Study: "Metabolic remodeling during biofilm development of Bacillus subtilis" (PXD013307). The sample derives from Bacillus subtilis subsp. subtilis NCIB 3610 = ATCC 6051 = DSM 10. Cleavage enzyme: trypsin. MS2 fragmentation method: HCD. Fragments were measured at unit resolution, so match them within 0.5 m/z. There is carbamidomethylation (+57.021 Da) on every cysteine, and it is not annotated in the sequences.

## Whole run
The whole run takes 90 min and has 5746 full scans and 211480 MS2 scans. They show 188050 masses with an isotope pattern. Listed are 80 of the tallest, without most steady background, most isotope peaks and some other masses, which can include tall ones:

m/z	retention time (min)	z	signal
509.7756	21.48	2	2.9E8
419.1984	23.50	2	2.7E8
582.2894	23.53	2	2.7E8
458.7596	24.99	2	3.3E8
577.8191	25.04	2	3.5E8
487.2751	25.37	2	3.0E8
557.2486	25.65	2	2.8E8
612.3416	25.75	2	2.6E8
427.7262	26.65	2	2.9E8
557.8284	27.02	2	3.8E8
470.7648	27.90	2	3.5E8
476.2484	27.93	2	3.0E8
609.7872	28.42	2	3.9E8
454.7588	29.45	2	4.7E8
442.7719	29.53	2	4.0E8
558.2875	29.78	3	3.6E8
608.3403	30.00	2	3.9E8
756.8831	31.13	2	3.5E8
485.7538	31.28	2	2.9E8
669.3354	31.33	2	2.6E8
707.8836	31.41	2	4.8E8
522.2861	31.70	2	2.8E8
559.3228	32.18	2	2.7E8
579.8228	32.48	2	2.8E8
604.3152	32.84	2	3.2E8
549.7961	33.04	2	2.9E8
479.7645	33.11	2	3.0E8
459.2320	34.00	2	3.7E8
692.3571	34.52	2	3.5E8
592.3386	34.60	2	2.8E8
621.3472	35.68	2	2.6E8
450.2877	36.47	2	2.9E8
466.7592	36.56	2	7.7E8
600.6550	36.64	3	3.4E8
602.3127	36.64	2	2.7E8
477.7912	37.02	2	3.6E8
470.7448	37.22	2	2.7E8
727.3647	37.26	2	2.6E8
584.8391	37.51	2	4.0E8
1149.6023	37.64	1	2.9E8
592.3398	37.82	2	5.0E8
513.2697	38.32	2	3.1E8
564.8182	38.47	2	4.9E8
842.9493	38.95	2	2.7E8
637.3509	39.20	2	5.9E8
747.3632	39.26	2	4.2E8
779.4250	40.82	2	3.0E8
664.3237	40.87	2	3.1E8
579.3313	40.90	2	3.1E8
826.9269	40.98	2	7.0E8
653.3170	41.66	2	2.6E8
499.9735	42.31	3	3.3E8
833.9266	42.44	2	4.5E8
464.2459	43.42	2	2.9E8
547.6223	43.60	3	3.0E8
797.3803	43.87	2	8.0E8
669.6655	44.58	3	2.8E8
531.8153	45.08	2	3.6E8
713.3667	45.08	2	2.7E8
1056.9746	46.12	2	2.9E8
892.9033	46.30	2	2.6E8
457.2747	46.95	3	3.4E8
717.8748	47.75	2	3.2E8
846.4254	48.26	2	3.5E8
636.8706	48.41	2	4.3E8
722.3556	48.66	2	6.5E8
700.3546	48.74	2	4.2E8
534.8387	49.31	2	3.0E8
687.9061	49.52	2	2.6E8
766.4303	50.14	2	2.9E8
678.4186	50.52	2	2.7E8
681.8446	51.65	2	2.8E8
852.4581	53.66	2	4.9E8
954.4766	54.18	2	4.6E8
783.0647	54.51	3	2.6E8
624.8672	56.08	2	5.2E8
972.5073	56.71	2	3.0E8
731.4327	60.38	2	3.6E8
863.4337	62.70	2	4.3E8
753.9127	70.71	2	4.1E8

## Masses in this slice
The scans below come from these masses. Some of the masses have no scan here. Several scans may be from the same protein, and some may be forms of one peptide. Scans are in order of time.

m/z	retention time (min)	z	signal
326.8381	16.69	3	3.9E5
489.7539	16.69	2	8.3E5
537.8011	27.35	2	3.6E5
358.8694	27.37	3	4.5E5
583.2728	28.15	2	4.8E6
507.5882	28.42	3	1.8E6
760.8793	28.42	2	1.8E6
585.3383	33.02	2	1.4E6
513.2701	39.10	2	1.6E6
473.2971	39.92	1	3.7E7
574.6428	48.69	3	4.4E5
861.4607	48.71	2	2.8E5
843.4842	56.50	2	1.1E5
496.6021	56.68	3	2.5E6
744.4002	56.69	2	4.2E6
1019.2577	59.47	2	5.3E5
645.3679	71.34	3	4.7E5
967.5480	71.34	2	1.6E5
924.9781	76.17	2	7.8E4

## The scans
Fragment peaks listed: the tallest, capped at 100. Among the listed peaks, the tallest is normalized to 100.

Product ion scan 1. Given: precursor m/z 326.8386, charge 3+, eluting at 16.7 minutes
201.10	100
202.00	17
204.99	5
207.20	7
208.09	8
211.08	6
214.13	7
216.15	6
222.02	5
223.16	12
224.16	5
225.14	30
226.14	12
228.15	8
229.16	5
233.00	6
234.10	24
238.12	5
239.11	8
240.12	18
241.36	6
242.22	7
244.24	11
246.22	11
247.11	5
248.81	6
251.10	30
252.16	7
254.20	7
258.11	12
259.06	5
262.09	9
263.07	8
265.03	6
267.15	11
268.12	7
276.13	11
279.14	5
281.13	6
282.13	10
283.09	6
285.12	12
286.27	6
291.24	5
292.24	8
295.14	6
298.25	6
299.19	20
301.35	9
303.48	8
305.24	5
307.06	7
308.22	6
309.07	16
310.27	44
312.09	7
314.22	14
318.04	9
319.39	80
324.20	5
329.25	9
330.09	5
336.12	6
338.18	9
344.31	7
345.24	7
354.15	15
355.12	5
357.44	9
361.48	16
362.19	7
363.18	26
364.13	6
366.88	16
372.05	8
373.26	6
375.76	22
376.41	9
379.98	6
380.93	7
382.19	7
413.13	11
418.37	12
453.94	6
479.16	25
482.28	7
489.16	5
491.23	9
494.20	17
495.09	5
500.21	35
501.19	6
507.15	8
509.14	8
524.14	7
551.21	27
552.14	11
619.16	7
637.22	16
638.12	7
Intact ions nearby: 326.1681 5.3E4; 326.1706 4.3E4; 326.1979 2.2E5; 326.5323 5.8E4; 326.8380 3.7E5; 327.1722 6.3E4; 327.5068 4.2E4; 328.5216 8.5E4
What each peak is:
201.10: a2
319.39: y5^2+
310.27: y5-H2O^2+
500.21: y4
479.16: b4
375.76: y6^2+
240.12: b4^2+
637.22: y5
314.22: a3
258.11: y2-H2O
276.13: y2
413.13: y3
638.12: y5 isotope
501.19: y4 isotope
Ranking: {"DIIHSHEK": "95%"}

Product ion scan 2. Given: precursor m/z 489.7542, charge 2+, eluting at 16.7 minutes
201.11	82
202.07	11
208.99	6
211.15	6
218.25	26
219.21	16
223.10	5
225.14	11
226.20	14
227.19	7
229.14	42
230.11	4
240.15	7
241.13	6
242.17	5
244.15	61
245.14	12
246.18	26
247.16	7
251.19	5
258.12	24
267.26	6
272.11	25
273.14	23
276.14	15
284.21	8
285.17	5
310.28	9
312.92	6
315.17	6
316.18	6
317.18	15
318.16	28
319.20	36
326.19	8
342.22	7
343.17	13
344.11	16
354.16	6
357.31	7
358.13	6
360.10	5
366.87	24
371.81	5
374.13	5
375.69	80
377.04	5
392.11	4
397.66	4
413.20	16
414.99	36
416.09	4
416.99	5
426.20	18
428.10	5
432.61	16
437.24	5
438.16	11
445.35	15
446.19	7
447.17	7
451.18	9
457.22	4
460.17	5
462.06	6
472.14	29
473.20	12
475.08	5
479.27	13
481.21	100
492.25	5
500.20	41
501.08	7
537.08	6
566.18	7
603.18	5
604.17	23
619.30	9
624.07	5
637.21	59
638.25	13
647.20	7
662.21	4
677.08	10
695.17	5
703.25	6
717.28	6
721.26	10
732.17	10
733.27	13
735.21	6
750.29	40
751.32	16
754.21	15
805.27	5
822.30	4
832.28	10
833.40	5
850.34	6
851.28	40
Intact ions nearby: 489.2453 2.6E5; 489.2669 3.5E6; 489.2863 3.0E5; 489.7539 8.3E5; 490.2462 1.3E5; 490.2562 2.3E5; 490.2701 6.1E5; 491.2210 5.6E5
The same neutral mass as scan 1, at another charge and at about the same time. Recurring here: scan 1's b4, y2, y3, y4, y5, y5^2+ and y6^2+.
What each peak is:
201.11: a2
375.69: y6^2+
637.21: y5
229.14: b2
500.20: y4
750.29: y6
319.20: y5^2+
258.12: y2-H2O
413.20: y3
751.32: y6 isotope
276.14: y2
638.25: y5 isotope
479.27: b4
832.28: b7
619.30: y5-H2O
342.22: b3
501.08: y4 isotope
566.18: b5
703.25: b6
211.15: b2-H2O
833.40: b7 isotope
Ranking: {"DIIHSHEK": "99%"}

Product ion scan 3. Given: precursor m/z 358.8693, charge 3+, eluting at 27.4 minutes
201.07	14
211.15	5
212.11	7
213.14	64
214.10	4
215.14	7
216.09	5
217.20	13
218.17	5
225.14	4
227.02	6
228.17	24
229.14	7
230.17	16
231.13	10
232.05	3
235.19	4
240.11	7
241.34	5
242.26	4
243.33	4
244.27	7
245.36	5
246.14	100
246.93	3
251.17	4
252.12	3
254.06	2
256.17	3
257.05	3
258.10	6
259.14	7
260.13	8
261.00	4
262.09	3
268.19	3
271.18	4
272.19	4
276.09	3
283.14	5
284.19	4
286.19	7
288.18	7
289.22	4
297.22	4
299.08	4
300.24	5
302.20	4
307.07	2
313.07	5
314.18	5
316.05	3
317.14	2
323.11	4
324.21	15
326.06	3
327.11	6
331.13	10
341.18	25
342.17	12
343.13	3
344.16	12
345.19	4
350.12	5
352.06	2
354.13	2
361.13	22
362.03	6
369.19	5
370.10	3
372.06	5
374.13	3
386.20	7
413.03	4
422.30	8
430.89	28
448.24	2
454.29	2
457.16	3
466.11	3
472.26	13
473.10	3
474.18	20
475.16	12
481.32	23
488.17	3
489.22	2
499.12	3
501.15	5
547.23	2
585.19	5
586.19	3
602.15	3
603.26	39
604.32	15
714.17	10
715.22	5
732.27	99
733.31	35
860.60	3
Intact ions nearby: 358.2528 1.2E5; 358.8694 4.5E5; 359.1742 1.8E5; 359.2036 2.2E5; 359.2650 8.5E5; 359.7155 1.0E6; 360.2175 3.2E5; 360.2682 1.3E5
What each peak is:
732.27: y5
603.26: y4
733.31: y5 isotope
430.89: y6^2+
481.32: y7^2+
361.13: y2
474.18: y3
604.32: y4 isotope
472.26: b4 or y7-H2O^2+
344.16: y2-NH3
215.14: b2
362.03: y2 isotope
Ranking: {"ITKEELWR": "99%"}

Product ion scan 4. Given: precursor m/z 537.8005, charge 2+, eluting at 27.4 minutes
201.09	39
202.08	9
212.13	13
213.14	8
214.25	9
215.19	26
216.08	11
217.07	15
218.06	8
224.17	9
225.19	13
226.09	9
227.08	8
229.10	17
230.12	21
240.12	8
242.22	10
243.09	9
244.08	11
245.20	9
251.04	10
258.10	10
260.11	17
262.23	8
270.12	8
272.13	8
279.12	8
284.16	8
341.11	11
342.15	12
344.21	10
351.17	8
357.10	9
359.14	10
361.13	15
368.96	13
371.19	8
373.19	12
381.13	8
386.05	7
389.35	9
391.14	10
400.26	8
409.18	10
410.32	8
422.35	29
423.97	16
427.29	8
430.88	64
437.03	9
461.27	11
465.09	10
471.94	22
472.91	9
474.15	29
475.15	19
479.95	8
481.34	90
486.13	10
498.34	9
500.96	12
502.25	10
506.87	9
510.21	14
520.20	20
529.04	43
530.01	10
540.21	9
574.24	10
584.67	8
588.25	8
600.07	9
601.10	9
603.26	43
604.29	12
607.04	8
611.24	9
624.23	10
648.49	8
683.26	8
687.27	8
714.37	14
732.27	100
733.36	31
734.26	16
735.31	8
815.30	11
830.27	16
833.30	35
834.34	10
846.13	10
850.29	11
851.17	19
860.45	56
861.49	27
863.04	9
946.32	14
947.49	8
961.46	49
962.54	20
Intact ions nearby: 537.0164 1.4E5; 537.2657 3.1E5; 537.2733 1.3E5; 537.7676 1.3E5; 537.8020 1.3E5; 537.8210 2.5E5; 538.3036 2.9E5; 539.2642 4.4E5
The same neutral mass as scan 3, at another charge and at about the same time. Recurring here: scan 3's b2, y2, y3, y4, y5, y6^2+ and y7^2+.
What each peak is:
732.27: y5
481.34: y7^2+
430.88: y6^2+
860.45: y6
961.46: y7
529.04: precursor-H2O^2+
603.26: y4
733.36: y5 isotope
474.15: y3
861.49: y6 isotope
215.19: b2
962.54: y7 isotope
361.13: y2
714.37: b6
604.29: y4 isotope
Ranking: {"ITKEELWR": "99%"}

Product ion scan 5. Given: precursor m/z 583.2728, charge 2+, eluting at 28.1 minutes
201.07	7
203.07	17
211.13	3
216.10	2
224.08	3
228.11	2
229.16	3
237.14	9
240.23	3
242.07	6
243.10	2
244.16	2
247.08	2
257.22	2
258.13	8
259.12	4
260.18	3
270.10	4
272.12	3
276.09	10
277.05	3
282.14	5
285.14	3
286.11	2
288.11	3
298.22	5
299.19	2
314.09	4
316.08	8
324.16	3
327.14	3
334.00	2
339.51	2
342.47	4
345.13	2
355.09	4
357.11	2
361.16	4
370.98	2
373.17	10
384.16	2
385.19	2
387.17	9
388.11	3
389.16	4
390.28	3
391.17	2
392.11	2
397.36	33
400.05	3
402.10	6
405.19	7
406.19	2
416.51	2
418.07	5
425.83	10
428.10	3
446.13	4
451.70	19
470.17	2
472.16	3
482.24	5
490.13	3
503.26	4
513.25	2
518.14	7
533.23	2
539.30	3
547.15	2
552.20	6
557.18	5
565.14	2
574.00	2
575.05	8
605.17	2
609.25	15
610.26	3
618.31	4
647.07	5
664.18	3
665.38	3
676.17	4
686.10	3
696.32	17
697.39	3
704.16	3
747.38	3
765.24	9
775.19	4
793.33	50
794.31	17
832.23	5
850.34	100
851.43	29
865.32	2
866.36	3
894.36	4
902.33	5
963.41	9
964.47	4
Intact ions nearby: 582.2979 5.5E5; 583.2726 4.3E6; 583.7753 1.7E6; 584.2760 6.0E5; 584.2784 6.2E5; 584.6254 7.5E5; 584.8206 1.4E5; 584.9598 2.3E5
What each peak is:
850.34: y8
793.33: y7
397.36: y7^2+
851.43: y8 isotope
203.07: b2
696.32: y6
794.31: y7 isotope
609.25: y5
276.09: y2
373.17: b4
425.83: y8^2+
963.41: y9
387.17: y3-H2O
258.13: y2-H2O
575.05: precursor-NH3^2+
316.08: b3
405.19: y3
552.20: y4
557.18: b6
964.47: y9 isotope
355.09: b4-H2O
539.30: b6-H2O
697.39: y6 isotope
610.26: y5 isotope
288.11: a3
406.19: y3 isotope
345.13: a4
470.17: b5
Ranking: {"SDIGPSGFEEK": "99%"}

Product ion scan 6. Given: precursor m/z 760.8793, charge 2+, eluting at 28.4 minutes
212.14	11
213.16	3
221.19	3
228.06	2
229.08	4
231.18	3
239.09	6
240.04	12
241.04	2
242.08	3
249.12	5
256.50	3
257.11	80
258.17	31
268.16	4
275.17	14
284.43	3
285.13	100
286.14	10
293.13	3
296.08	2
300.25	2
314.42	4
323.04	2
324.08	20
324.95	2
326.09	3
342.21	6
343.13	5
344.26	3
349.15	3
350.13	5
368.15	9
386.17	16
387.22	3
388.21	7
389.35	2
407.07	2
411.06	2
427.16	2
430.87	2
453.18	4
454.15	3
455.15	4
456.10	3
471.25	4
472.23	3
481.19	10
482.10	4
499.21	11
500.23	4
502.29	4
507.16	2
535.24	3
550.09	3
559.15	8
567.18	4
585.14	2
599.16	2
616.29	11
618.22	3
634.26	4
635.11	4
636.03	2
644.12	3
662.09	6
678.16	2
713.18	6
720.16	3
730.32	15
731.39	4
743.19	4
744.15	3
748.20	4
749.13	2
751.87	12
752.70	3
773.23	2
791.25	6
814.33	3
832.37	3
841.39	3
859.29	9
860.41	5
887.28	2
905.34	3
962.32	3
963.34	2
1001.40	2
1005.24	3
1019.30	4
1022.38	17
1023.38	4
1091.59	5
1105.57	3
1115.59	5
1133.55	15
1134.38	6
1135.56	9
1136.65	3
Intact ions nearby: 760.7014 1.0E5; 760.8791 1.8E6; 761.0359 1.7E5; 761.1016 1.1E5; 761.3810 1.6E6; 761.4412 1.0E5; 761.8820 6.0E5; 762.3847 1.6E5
What each peak is:
285.13: b2
257.11: a2
1022.38: y9
386.17: b3
1133.55: b10
730.32: y7
275.17: y2
751.87: precursor-H2O^2+
616.29: y6
499.21: b4
481.19: b4-H2O
1135.56: y10
859.29: y8
368.15: b3-H2O
388.21: y3
1134.38: b10 isotope
791.25: b6
860.41: y8 isotope
1023.38: y9 isotope
502.29: y4
471.25: a4
634.26: a5
731.39: y7 isotope
500.23: b4 isotope
482.10: b4-H2O isotope
962.32: b8
387.22: b3 isotope
1136.65: y10 isotope
841.39: y8-H2O
905.34: b7
389.35: y3 isotope
963.34: b8 isotope
1001.40: b9-H2O
Ranking: {"HFTIYENGGNIQK": "99%"}

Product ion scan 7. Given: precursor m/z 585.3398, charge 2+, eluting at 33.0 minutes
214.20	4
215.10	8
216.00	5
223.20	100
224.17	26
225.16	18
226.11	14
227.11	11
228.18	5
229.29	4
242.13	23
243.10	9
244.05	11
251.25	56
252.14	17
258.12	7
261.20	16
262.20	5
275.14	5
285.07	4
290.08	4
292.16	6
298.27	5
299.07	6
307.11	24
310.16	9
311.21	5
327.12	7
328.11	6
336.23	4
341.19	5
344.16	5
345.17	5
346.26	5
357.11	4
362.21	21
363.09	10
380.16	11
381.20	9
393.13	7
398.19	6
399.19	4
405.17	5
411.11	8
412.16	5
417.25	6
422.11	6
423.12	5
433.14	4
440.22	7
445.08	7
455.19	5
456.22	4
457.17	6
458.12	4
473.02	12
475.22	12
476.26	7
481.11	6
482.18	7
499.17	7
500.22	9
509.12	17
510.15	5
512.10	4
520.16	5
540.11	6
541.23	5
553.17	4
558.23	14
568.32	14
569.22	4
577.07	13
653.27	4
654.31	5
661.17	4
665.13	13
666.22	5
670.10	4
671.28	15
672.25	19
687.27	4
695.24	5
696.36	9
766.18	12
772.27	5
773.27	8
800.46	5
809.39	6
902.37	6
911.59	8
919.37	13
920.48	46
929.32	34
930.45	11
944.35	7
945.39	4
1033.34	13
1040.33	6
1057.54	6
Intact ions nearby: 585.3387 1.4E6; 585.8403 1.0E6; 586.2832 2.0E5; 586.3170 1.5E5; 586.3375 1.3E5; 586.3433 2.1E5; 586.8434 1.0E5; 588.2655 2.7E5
What each peak is:
223.20: a2
251.25: b2
362.21: y3
261.20: y2
671.28: y6
568.32: a5
919.37: y8
475.22: y4
380.16: b3-H2O
244.05: y2-NH3
499.17: b4
398.19: b3
695.24: b6
344.16: y3-H2O
654.31: y6-NH3
653.27: y6-H2O
Ranking: {"HIFTPVLTNK": "99%"}

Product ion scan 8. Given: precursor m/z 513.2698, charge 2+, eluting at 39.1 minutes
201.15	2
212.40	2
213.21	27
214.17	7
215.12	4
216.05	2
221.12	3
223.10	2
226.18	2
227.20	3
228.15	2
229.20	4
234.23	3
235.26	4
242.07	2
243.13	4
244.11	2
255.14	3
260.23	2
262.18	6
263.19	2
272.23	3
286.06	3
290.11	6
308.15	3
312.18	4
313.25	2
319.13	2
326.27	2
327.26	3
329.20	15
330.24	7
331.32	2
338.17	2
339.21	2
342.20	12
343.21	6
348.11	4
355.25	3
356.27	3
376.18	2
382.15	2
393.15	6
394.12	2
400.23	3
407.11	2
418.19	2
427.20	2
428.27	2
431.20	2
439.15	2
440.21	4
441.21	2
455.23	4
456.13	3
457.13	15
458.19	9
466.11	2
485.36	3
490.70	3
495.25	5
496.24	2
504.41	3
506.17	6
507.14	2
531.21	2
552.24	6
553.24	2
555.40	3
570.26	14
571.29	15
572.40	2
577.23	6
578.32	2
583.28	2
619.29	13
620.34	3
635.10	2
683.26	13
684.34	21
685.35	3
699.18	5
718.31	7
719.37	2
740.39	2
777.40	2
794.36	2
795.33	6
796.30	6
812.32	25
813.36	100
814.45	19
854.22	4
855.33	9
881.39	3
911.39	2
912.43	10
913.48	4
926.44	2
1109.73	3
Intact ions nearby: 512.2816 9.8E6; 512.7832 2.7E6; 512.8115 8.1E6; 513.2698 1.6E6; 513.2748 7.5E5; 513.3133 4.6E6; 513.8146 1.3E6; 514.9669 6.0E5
What each peak is:
619.29: y5
718.31: y6
262.18: y2
506.17: y4
393.15: y3
290.11: b3-H2O
308.15: b3
881.39: y7
620.34: y5 isotope
407.11: b4
719.37: y6 isotope
507.14: y4 isotope
394.12: y3 isotope
Ranking: {"GSYVLLMDK": "90%"}

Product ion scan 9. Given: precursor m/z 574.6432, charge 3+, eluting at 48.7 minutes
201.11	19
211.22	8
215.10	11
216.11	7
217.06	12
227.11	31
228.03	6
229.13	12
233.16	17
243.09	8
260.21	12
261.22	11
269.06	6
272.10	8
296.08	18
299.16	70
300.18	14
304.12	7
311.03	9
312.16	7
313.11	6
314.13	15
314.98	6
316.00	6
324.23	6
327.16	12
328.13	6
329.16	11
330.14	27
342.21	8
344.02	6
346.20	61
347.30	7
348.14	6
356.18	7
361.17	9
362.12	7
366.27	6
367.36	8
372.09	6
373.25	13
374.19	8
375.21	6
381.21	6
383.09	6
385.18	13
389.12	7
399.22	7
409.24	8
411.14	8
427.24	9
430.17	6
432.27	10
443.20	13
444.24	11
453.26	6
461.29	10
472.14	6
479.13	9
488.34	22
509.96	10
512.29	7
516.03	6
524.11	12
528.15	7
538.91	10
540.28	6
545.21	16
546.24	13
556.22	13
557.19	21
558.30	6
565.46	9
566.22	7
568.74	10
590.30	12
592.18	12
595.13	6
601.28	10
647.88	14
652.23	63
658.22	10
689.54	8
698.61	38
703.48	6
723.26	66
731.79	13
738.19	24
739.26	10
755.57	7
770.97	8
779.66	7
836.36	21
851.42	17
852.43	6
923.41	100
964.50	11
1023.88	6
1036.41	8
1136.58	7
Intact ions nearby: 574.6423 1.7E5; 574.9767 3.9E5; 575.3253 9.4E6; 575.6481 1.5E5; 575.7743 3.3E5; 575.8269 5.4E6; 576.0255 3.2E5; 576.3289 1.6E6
What each peak is:
299.16: a2
723.26: b12-H2O^2+ or b12-NH3^2+
698.61: y12^2+
488.34: y4
851.42: y7
647.88: y11^2+
731.79: b12^2+
373.25: y3
260.21: y2
327.16: b2
590.30: y10^2+
964.50: y8
601.28: y5
568.74: precursor-H2O^3+
427.24: b7-H2O^2+
243.09: y2-NH3
356.18: y3-NH3
852.43: y7 isotope
Ranking: {"YYTDSQLIHLDLIK": "99%"}

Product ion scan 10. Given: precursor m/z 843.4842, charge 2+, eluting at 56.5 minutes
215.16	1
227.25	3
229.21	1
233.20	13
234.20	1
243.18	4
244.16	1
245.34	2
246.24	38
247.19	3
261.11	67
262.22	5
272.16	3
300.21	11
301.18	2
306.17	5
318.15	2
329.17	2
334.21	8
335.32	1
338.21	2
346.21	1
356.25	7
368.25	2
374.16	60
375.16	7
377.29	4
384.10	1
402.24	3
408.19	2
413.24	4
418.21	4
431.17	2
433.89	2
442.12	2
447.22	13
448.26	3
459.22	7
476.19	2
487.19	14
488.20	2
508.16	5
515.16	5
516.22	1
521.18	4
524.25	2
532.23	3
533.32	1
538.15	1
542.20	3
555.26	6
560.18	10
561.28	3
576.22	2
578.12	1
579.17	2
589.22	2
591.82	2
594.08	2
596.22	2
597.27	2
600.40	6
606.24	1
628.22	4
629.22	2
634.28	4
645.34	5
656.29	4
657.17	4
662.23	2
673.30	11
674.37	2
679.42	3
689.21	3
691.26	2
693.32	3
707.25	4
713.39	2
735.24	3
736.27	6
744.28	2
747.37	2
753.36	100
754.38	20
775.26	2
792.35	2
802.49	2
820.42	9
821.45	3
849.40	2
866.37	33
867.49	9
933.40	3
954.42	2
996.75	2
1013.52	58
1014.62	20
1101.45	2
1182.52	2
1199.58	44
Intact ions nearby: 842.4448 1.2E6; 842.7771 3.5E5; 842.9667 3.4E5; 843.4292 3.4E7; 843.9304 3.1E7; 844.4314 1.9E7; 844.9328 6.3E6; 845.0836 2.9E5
What each peak is: no assignments
Ranking: none found

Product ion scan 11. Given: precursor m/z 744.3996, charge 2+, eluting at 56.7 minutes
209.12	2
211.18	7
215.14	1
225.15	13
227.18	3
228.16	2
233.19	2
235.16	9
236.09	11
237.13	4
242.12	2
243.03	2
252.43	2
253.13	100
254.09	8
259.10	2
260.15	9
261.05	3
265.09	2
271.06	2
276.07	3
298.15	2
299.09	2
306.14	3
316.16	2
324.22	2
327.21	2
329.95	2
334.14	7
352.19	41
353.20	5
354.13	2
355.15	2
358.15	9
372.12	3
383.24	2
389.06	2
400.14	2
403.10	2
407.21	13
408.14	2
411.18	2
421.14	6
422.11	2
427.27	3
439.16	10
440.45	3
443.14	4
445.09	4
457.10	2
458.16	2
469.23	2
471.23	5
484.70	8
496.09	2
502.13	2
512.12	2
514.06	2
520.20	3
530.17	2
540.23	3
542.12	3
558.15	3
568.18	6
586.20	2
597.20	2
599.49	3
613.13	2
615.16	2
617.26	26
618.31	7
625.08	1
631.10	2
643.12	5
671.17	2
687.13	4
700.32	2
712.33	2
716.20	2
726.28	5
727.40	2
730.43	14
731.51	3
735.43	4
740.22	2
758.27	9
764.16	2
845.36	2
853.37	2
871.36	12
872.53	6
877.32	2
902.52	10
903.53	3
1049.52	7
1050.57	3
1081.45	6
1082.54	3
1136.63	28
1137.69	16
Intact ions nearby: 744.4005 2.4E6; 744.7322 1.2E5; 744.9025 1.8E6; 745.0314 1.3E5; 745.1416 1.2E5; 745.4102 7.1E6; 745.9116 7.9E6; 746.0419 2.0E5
What each peak is:
253.13: b2
352.19: b3
1136.63: y10
617.26: y5
1137.69: y10 isotope
730.43: y6
407.21: y3
225.15: a2
871.36: b8
439.16: b4
902.52: y8
235.16: b2-H2O
260.15: y2
758.27: b7
484.70: b9^2+
1049.52: y9
334.14: b3-H2O
872.53: b8 isotope
568.18: b5-H2O
421.14: b4-H2O
1081.45: b10
353.20: b3 isotope
903.53: y8 isotope
731.51: y6 isotope
558.15: a5
1050.57: y9 isotope
1082.54: b10 isotope
324.22: a3
853.37: b8-H2O
586.20: b5
411.18: a4
422.11: b4-H2O isotope
408.14: y3 isotope
Ranking: {"DHVSFGDLPLFLK": "99%"}

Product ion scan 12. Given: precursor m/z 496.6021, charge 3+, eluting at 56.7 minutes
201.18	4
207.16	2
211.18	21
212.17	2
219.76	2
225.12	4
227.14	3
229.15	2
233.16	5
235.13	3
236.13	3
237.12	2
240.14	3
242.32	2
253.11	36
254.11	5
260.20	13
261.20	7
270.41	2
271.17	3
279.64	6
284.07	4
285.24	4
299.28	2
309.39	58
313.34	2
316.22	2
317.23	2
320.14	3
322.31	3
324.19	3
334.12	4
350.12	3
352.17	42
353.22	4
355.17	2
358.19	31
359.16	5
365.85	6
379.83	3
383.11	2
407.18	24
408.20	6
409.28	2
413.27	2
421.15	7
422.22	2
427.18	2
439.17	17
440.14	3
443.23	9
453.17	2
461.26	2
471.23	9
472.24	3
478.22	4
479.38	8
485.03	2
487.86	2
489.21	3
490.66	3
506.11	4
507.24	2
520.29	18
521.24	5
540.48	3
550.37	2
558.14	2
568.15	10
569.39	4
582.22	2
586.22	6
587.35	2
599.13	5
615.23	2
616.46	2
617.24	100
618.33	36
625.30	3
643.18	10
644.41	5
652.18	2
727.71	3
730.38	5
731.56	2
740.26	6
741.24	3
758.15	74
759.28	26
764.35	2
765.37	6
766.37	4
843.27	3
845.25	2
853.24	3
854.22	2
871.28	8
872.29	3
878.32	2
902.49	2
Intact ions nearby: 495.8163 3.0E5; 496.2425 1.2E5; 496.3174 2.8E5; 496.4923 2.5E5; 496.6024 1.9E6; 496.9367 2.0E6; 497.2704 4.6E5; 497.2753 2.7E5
Same neutral mass as scan 11, at another charge and at about the same time. Shared peaks include that scan's b5, b7, b8, y2, y3, y5, y6 and y8.
What each peak is:
617.24: y5
758.15: b7
309.39: y5^2+
352.17: b3
253.11: b2
759.28: b7 isotope
407.18: y3
211.18: b4-H2O^2+
520.29: y4
439.17: b4
260.20: y2
643.18: b6
568.15: b5-H2O
443.23: y8-NH3^2+ or y8-H2O^2+
871.28: b8
421.15: b4-H2O
586.22: b5
408.20: y3 isotope
521.24: y4 isotope
730.38: y6
334.12: b3-H2O
353.22: b3 isotope
872.29: b8 isotope
440.14: b4 isotope
902.49: y8
422.22: b4-H2O isotope
587.35: b5 isotope
731.56: y6 isotope
Ranking: {"DHVSFGDLPLFLK": "99%"}

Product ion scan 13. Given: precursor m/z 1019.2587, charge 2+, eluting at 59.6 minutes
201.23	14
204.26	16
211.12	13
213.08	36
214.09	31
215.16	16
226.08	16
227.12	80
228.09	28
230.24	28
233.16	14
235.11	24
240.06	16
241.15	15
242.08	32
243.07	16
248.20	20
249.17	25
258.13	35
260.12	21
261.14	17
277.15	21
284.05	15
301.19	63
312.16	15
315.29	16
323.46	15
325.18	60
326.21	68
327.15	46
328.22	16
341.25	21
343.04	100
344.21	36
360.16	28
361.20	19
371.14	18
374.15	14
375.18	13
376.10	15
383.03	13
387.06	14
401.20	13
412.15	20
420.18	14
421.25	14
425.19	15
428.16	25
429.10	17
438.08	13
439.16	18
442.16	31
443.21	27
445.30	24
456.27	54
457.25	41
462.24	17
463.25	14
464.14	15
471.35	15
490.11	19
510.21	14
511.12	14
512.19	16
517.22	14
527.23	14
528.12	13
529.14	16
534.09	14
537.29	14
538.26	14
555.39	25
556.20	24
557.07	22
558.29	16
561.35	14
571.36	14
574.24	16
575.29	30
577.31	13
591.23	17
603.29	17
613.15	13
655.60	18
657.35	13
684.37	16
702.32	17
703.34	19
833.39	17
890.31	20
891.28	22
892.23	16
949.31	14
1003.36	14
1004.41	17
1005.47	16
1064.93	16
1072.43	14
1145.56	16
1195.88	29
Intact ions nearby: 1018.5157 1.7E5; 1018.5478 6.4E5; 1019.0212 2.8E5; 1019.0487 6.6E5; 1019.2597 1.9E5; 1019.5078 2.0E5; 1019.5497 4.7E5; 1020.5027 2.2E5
What each peak is: no assignments
Ranking: none found

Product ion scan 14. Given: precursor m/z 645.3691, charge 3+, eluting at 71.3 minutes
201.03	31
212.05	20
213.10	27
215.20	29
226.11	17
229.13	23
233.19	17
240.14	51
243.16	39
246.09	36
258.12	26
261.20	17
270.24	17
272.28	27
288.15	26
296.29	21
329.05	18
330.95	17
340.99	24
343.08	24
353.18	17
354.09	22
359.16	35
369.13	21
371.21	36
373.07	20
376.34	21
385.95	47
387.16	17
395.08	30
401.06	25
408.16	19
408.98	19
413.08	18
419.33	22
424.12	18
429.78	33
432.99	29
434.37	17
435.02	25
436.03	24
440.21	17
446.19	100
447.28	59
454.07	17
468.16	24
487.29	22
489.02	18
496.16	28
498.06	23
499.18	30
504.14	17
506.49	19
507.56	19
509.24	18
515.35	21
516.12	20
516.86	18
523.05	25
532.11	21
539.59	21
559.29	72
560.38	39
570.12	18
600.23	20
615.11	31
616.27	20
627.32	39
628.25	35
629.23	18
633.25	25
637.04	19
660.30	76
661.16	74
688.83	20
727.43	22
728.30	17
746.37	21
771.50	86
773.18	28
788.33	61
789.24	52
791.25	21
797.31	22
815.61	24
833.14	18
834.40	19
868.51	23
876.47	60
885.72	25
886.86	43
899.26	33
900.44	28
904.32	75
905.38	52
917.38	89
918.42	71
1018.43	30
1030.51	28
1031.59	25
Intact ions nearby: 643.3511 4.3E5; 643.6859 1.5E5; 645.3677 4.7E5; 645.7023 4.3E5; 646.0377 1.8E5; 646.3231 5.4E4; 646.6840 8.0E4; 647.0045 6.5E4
What each peak is:
446.19: y4
917.38: y8
660.30: y6
904.32: b8
559.29: y5
788.33: y7 or b14^2+
905.38: b8 isotope
371.21: b3
246.09: y2
359.16: y3
1030.51: y9
258.12: b2
633.25: b5
468.16: b4-H2O
354.09: b3-NH3
746.37: b6
509.24: b9^2+
Ranking: {"EKLDFLSALEQTISLVK": "99%"}

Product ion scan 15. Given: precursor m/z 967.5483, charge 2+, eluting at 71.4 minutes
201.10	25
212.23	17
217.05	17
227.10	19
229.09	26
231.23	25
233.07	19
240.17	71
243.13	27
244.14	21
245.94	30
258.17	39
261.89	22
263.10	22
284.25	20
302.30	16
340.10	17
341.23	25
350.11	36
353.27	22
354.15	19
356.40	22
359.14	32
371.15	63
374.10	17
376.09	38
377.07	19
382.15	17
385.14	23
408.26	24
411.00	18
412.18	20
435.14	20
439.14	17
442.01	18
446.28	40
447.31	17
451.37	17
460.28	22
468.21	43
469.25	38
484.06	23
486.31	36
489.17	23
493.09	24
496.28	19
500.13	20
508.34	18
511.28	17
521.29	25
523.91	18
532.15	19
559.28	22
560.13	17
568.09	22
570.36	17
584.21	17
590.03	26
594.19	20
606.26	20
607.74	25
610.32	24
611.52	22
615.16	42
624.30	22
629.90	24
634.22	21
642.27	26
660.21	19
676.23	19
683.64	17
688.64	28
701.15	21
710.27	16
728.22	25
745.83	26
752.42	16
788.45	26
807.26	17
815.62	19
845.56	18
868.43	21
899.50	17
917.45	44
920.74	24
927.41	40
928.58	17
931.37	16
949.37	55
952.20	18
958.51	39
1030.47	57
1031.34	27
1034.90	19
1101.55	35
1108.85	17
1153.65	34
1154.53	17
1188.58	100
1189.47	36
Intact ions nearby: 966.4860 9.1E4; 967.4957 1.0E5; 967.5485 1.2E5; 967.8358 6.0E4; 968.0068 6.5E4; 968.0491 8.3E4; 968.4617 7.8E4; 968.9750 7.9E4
The same neutral mass as scan 14, at another charge and at about the same time. Shared peaks include that scan's b3, y2, y3, y4, y5, y6, y8 and y9.
What each peak is:
1188.58: y11
240.17: b2-H2O
371.15: b3
1030.47: y9
917.45: y8
468.21: b4-H2O
615.16: b5-H2O
446.28: y4
258.17: b2
958.51: precursor-H2O^2+
486.31: b4
1189.47: y11 isotope
1101.55: y10
359.14: y3
245.94: y2
1031.34: y9 isotope
229.09: y2-NH3
788.45: y7
728.22: b6-H2O
341.23: y3-H2O
559.28: y5
353.27: b3-H2O
660.21: y6
Ranking: {"EKLDFLSALEQTISLVK": "99%"}

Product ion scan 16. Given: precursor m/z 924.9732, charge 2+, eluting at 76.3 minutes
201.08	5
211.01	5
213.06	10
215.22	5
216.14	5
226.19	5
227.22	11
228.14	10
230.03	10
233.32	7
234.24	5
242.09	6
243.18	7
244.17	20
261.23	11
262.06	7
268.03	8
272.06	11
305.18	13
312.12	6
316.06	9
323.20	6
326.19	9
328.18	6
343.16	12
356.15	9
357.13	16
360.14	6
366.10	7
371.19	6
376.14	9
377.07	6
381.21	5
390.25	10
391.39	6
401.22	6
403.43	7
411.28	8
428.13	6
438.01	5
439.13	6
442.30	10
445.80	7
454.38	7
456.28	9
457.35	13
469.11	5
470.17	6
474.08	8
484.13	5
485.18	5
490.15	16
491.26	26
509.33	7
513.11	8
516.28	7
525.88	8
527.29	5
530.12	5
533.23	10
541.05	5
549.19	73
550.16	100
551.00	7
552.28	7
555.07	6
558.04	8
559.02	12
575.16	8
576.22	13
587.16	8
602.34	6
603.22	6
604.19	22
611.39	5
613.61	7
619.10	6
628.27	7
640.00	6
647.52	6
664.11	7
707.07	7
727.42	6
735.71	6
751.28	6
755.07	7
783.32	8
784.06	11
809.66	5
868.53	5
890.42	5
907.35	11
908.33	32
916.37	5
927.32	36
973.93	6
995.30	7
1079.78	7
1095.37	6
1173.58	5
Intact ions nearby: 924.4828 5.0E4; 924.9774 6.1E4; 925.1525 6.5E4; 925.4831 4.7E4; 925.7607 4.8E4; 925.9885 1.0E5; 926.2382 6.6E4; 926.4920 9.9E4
What each peak is: no assignments
Ranking: unidentified

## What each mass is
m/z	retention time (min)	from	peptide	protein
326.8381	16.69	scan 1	DIIHSHEK	yvcN
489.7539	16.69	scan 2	DIIHSHEK	yvcN
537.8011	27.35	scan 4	ITKEELWR	yvcN
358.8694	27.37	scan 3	ITKEELWR	yvcN
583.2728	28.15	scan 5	SDIGPSGFEEK	yvcN
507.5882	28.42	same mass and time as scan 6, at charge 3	HFTIYENGGNIQK	yvcN
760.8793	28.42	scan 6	HFTIYENGGNIQK	yvcN
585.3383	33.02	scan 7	HIFTPVLTNK	bmrR
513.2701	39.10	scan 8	GSYVLLMDK	yvcN
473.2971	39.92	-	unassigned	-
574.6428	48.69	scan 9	YYTDSQLIHLDLIK	bmrR
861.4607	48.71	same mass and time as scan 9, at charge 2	YYTDSQLIHLDLIK	bmrR
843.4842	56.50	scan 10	unassigned	-
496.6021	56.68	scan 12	DHVSFGDLPLFLK	yvcN
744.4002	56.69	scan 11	DHVSFGDLPLFLK	yvcN
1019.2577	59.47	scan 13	unassigned	-
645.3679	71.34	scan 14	EKLDFLSALEQTISLVK	bmrR
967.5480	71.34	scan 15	EKLDFLSALEQTISLVK	bmrR
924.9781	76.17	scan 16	unassigned	-

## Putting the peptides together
- Scans 1, 2, 3, 4, 5, 6, 8, 11 and 12: 6 peptides of Uncharacterized acetyltransferase YvcN (yvcN, O06977). These scans cover residues 20-32, 53-60, 161-169, 194-201 and 225-248 of its 254 residues.
- Scans 7, 9, 14 and 15: 3 peptides of Multidrug-efflux transporter 1 regulator (bmrR, P39075). These scans cover residues 44-57, 93-109 and 189-198 of its 278 residues.